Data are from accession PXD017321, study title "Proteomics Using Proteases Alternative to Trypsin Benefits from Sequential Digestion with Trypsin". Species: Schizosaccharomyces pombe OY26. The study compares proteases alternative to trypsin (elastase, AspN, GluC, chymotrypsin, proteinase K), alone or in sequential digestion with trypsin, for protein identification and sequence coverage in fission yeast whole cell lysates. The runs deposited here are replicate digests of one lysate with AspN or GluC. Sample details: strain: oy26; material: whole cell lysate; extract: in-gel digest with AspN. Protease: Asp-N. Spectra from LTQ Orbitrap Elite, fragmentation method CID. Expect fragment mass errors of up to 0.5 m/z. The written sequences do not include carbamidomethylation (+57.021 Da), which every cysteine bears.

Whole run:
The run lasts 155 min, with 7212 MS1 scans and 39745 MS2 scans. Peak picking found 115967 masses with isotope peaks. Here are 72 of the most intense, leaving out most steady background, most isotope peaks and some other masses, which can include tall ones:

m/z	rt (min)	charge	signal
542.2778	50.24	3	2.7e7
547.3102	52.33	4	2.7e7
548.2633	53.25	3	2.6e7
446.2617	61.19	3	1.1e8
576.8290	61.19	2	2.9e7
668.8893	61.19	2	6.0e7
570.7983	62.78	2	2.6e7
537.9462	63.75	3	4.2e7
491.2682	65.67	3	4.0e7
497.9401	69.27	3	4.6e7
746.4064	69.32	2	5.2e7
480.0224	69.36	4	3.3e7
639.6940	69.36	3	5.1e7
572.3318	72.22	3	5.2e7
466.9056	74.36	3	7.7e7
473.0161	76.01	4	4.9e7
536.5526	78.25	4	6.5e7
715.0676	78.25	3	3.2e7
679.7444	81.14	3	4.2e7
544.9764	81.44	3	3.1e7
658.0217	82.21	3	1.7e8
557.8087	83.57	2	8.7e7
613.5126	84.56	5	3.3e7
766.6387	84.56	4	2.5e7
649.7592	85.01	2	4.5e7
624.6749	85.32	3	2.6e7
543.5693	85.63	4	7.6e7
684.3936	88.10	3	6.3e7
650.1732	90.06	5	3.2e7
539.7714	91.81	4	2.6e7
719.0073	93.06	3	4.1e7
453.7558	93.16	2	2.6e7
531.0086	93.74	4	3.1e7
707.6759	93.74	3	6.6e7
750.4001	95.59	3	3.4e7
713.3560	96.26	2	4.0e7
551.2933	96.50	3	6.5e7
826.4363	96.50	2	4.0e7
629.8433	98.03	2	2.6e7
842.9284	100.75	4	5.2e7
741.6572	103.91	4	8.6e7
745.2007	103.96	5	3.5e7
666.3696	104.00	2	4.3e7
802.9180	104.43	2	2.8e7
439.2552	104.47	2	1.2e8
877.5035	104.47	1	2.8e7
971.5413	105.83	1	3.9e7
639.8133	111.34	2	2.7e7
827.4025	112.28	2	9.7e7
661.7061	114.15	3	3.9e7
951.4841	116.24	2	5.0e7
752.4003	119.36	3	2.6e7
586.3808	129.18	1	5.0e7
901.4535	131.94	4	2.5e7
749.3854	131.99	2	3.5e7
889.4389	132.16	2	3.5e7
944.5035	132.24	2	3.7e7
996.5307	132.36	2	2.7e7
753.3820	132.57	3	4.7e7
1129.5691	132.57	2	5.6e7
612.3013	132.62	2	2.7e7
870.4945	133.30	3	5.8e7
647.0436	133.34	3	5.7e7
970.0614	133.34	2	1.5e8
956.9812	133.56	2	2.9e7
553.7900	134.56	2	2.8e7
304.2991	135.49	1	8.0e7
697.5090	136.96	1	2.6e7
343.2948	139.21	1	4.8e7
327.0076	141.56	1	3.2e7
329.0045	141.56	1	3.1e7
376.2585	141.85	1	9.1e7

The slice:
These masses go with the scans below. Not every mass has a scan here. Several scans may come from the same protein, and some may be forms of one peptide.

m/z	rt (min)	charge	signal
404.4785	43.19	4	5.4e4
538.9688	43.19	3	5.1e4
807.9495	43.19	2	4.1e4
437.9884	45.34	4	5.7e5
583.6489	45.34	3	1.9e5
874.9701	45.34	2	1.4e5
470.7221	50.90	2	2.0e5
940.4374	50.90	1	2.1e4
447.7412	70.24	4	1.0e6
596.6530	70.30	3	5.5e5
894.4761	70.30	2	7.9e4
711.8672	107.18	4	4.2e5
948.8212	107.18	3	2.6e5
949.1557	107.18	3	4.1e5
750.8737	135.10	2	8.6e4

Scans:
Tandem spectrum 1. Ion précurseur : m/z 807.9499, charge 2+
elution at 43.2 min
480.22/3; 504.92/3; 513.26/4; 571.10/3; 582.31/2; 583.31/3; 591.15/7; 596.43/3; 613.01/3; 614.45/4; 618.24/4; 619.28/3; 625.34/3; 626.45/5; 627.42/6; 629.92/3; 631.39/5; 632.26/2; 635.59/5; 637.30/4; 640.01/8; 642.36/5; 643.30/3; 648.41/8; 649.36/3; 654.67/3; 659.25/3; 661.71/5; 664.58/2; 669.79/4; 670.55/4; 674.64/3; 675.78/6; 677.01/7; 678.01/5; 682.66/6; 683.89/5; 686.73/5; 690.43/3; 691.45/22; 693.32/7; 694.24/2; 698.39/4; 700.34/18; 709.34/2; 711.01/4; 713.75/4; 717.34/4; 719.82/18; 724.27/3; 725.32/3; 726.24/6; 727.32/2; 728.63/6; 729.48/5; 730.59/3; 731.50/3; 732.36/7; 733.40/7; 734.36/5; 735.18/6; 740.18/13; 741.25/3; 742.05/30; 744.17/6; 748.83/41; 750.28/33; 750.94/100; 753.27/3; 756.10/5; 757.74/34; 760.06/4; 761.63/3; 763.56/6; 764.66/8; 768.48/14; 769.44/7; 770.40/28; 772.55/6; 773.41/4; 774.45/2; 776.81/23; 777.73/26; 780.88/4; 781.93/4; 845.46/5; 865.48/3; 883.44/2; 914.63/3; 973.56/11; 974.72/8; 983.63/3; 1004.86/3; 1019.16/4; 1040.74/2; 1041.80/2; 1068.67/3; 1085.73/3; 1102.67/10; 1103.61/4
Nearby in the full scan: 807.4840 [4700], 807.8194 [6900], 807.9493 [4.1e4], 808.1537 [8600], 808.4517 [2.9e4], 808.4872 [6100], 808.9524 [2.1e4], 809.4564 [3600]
Top candidate: DKLREKINAARAET, 0.99
Source protein: Tropomyosin (cdc8, Q02088)
Annotated peaks: b4 (513.26), y6 (618.24), b5-NH3 (625.34), b5 (642.36), y7 (732.36), b13^2 (748.83), y13^2 (750.94), b6 (770.40), y8 (845.46), y9 (973.56), y9 iso1 (974.72), b9 (1068.67), y10 (1102.67), y10 iso1 (1103.61)

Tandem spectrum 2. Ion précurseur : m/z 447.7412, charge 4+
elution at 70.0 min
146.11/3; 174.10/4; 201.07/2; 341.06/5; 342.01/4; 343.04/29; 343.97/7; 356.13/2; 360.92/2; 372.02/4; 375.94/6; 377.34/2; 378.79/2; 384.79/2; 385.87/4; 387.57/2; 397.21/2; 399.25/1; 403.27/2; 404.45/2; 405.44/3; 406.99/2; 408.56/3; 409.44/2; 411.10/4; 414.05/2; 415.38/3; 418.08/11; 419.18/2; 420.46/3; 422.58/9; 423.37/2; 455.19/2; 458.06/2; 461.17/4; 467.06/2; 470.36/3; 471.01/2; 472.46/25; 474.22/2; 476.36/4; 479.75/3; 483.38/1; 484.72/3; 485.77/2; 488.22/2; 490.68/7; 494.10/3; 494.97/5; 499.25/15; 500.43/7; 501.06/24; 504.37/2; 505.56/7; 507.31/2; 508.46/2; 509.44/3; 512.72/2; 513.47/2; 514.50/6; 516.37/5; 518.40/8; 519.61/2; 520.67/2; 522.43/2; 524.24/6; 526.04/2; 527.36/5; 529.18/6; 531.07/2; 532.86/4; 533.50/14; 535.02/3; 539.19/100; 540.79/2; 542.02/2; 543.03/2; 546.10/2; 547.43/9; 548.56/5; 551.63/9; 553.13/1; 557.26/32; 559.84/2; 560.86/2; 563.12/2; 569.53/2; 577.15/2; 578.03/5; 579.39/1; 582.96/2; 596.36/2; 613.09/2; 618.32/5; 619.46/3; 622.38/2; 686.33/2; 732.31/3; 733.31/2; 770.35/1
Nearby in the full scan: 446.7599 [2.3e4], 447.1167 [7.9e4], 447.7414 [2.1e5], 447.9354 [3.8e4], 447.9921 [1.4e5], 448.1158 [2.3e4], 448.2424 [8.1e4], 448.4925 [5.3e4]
Top candidate: (ac)-MDKLREKINAARAET, 0.99
Source protein: Tropomyosin (cdc8, Q02088)
Annotated peaks: a1 (146.11), b1 (174.10), b7^2 (472.46), y4 (476.36), y13^3 (501.06), y14^3 (539.19), y5 (547.43), y10^2 or b14-NH3^3 (551.63), b14^3 (557.26), y6 (618.32), y6 iso1 (619.46), y7 (732.31), y7 iso1 (733.31)

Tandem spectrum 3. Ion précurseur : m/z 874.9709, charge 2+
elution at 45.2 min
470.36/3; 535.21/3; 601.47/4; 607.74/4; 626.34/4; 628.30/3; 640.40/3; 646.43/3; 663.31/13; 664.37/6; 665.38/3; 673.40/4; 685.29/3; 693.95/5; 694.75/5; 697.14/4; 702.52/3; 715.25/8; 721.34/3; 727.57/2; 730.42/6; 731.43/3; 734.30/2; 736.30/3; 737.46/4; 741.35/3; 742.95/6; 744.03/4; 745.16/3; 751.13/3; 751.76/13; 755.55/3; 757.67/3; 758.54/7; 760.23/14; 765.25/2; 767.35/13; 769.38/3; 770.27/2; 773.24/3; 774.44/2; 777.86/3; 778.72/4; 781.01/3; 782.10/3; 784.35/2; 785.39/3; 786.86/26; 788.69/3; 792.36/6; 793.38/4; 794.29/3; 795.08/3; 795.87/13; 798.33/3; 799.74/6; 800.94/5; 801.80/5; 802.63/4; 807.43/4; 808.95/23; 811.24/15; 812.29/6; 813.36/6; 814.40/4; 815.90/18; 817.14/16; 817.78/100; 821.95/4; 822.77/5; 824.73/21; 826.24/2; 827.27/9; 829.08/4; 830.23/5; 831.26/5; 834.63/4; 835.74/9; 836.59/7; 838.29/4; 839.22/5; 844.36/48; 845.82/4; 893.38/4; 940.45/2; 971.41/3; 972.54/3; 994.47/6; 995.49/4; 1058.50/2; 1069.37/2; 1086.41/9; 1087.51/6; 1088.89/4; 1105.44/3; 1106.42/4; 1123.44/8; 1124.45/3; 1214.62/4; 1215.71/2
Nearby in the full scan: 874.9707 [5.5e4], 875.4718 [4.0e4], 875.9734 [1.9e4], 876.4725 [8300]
Top candidate: DKLLRETTEKMRQT, 0.99
Source protein: Tropomyosin (cdc8, Q02088)
Annotated peaks: y4 (535.21), b5 (626.34), y5 (663.31), y5 iso1 (664.37), y6 (792.36), y13^2 (817.78), y7 (893.38), b8-NH3 (940.45), y8 (994.47), y8 iso1 (995.49), b9 (1086.41), b9 iso1 (1087.51), y9 (1123.44), y9 iso1 (1124.45), b10 (1214.62), b10 iso1 (1215.71)

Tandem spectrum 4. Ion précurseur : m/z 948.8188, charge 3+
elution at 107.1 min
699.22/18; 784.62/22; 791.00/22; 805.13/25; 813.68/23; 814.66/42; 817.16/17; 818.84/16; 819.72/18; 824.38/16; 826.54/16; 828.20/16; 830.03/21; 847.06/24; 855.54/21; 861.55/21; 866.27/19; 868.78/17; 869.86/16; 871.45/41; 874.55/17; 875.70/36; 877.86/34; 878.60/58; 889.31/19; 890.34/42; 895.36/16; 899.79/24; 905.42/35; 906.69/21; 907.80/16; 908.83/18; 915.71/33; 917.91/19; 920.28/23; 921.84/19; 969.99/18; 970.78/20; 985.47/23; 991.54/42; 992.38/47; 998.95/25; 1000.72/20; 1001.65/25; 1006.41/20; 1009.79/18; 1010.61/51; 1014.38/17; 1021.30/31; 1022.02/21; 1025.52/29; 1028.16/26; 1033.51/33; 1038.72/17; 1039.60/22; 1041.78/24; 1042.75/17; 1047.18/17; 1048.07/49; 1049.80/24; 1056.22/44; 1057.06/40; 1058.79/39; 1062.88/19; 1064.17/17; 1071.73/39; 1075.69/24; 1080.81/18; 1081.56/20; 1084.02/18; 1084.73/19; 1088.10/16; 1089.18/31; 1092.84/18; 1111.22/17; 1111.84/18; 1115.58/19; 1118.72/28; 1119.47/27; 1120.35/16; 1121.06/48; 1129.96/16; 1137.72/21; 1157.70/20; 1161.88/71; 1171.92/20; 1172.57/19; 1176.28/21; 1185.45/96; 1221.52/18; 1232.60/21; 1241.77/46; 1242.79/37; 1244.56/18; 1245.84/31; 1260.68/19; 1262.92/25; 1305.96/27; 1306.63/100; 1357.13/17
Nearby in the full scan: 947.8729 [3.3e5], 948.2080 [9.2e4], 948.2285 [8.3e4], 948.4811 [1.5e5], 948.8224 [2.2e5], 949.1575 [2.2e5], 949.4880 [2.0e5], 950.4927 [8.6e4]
Top candidate: DIQKTEAEQLSRKVELLEEELETN, 0.99
Source protein: Tropomyosin (cdc8, Q02088)
Annotated peaks: b22^3 (871.45), b15^2 (878.60), b17^2 (991.54), b18^2 (1056.22), b20^2 (1185.45), b21^2 (1241.77), b22^2 (1306.63)

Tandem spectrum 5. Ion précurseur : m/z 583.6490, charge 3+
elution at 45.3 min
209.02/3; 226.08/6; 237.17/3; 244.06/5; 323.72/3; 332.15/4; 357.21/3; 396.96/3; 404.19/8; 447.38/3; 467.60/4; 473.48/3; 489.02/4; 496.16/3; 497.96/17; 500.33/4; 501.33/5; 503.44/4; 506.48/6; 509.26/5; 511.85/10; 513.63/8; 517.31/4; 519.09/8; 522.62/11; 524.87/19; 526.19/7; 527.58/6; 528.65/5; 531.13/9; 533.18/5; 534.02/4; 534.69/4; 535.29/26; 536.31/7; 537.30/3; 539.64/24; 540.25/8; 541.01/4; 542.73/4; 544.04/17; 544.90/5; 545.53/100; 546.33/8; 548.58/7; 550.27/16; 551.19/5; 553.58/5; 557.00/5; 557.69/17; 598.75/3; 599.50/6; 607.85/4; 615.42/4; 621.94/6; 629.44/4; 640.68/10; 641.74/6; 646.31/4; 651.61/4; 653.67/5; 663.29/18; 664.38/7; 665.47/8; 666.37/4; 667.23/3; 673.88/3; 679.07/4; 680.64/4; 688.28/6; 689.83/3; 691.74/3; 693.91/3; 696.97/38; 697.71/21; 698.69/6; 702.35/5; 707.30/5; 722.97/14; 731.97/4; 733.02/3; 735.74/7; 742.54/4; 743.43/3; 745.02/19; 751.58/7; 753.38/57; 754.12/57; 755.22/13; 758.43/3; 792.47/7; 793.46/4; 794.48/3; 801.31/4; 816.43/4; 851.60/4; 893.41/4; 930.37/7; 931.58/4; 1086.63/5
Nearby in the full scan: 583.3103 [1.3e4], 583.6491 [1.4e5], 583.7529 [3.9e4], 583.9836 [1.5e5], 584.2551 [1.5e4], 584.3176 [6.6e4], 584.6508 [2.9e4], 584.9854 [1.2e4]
Same neutral mass as scan 3, in a different charge state and at about the same time. Shared peaks include scan 3's b9, y4, y5, y6 and y7.
Top candidate: DKLLRETTEKMRQT, 0.99
Source protein: Tropomyosin (cdc8, Q02088)
Annotated peaks: b2 (244.06), b3 (357.21), y3 (404.19), y8^2 (497.96), y4 (535.29), y4 iso1 (536.31), b9^2 or b13^3 (544.04), y13^3 (545.53), y10^2 (640.68), y5 (663.29), y5 iso1 (664.38), y11^2 (696.97), y12^2 (753.38), y6 (792.47), y6 iso1 (793.46), y7 (893.41), b9 (1086.63)

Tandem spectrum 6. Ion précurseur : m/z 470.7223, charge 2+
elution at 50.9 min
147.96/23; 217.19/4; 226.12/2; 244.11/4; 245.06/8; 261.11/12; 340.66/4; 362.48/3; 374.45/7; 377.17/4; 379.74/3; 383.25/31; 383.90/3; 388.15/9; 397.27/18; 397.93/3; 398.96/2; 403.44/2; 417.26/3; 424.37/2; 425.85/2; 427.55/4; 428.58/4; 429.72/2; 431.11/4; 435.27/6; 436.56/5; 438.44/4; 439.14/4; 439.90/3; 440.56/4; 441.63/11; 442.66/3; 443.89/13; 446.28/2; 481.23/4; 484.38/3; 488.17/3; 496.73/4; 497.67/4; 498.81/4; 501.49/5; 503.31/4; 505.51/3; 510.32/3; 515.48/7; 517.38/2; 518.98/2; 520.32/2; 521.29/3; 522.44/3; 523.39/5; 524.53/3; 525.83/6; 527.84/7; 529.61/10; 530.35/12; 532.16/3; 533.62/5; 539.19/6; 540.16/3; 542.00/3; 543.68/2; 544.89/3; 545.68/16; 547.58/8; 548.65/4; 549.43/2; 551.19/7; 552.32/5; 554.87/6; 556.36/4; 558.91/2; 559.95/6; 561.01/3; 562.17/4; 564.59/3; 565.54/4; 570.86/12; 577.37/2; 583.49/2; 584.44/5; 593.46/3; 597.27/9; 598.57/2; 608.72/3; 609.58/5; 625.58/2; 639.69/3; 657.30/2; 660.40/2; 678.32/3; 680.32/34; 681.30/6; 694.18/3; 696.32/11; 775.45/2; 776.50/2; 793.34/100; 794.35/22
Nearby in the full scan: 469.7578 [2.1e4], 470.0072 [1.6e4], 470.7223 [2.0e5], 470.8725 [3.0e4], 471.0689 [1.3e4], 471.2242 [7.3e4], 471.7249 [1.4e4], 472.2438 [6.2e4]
Top candidate: DEVHQALE, 0.99
Source protein: Tropomyosin (cdc8, Q02088)
Annotated peaks: y1 (147.96), b2 (245.06), y2 (261.11), b7^2 (397.27), b4 (481.23), y5 (597.27), y6-H2O (678.32), b6 (680.32), b6 iso1 (681.30), y6 (696.32), b7 (793.34), b7 iso1 (794.35)

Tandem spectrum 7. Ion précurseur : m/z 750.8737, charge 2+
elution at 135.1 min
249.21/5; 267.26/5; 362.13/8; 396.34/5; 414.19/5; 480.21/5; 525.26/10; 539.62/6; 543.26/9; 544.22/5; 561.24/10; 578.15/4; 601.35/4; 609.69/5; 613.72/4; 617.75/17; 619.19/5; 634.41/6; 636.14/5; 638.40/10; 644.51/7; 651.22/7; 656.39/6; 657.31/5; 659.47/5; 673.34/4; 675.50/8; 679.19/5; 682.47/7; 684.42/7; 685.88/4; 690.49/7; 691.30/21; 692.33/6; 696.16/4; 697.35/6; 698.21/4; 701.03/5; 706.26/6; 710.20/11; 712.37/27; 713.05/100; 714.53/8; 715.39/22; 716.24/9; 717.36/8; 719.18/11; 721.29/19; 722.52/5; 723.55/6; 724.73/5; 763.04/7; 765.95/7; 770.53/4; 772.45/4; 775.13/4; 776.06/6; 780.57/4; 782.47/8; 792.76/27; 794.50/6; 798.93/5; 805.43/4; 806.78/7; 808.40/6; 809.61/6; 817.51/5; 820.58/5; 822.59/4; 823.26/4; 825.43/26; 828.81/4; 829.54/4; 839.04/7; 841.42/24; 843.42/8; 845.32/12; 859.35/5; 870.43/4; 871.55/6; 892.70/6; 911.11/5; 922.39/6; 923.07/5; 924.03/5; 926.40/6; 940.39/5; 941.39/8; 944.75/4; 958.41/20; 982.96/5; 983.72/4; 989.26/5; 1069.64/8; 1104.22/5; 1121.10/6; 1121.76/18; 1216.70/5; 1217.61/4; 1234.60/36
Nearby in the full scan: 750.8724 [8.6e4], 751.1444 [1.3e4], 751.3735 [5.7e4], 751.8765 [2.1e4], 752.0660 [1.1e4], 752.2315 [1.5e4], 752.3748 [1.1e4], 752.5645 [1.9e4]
Top candidate: DPNSFNGLLYLFT, 0.99
Source protein: TBC domain-containing protein C215.01 (SPBC215.01, O43048)
Annotated peaks: y2 (267.26), y3-H2O (362.13), b4 (414.19), y4-H2O (525.26), y4 (543.26), b5 (561.24), y5-H2O (638.40), y5 (656.39), y7-H2O (808.40), b8 (845.32), b9-NH3 (941.39), b9 (958.41), y9-H2O (1069.64), b11 (1234.60)

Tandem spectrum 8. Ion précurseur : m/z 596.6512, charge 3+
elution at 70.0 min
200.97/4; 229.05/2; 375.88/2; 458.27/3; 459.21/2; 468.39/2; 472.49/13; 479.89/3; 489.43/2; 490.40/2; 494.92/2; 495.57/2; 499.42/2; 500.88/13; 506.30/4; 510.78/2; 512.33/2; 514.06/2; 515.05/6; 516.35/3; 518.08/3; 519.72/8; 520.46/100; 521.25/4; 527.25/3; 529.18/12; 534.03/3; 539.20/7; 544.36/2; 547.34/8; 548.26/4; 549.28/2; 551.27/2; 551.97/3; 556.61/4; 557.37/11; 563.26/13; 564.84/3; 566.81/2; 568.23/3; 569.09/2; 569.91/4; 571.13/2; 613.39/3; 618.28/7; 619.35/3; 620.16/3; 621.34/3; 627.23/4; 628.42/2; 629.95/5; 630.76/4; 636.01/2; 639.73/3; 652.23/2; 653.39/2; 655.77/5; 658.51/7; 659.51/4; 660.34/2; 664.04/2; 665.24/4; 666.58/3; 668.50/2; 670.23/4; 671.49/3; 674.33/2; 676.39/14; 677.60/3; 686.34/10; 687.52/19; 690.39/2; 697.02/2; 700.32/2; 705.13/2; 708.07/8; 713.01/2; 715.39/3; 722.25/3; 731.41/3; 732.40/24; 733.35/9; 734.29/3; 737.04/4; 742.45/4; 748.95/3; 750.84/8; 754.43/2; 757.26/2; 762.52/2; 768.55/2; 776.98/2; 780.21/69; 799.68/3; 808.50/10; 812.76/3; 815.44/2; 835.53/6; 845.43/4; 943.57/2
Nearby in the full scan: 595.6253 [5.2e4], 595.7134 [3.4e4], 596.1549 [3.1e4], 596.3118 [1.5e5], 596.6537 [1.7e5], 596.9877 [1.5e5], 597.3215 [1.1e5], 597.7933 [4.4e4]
Same neutral mass as scan 2, at another charge and at about the same time. The peaks in common include scan 2's b7^2, b14^3, y5, y6, y7 and y13^3.
Top candidate: (ac)-MDKLREKINAARAET, 0.99
Source protein: Tropomyosin (cdc8, Q02088)
Annotated peaks: b7^2 (472.49), y13^3 (500.88), b8^2 or y5-H2O (529.18), y5 (547.34), y5 iso1 (548.26), b14^3 (557.37), y6 (618.28), y6 iso1 (619.35), b5 or y12^2 (686.34), y7 (732.40), y7 iso1 (733.35), y8 (845.43), b7 (943.57)

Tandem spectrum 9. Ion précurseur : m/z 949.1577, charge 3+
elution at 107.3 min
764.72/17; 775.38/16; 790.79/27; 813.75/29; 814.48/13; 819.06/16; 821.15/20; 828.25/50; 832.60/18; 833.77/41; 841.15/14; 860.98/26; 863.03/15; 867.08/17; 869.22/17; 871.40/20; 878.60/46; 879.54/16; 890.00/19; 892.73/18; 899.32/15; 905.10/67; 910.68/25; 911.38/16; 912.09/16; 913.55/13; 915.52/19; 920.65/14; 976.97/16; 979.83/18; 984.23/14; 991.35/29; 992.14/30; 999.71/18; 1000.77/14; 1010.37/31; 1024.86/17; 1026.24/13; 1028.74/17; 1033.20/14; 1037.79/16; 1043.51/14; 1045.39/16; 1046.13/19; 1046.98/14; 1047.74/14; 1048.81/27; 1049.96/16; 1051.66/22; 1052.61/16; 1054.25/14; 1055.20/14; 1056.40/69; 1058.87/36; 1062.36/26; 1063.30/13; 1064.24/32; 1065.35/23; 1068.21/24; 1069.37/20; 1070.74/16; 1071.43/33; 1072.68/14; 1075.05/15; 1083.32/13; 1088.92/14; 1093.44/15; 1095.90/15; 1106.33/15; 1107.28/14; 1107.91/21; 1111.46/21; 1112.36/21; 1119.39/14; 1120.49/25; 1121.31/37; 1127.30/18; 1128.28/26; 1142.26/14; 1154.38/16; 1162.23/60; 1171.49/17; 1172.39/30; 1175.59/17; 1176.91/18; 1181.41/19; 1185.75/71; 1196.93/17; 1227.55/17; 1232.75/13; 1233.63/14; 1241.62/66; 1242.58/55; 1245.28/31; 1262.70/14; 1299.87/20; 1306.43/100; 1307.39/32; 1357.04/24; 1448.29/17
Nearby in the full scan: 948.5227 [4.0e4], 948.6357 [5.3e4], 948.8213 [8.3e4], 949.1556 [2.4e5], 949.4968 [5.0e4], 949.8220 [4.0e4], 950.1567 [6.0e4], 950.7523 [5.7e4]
Top candidate: DIQKTEAEQLSRKVELLEEELETN selected as M+1, 0.98
Source protein: Tropomyosin (cdc8, Q02088)
Annotated peaks: b21^3 (828.25), b15^2 (878.60), b23^3 (905.10), b8 (915.52), b9 (1043.51), b18^2 (1056.40), b21^2 (1241.62), b22^2 (1306.43)

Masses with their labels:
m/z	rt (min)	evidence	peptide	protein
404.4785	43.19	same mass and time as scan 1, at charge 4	DKLREKINAARAET	cdc8
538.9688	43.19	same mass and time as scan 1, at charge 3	DKLREKINAARAET	cdc8
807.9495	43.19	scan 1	DKLREKINAARAET	cdc8
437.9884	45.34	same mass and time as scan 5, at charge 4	DKLLRETTEKMRQT	cdc8
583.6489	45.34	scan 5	DKLLRETTEKMRQT	cdc8
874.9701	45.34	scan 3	DKLLRETTEKMRQT	cdc8
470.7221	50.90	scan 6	DEVHQALE	cdc8
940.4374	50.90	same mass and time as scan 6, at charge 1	DEVHQALE	cdc8
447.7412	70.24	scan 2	(ac)-MDKLREKINAARAET	cdc8
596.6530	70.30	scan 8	(ac)-MDKLREKINAARAET	cdc8
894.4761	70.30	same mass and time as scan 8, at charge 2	(ac)-MDKLREKINAARAET	cdc8
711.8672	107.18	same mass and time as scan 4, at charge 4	DIQKTEAEQLSRKVELLEEELETN	cdc8
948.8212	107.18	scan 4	DIQKTEAEQLSRKVELLEEELETN	cdc8
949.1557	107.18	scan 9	DIQKTEAEQLSRKVELLEEELETN selected as M+1	cdc8
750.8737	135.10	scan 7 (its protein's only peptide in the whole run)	DPNSFNGLLYLFT	SPBC215.01 (rests on one peptide)

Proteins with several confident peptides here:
- Scans 1, 2, 3, 4, 5, 6, 8 and 9: 5 peptides of Tropomyosin (cdc8, Q02088). These scans cover residues 1-15, 75-112 and 152-159 of its 161 residues.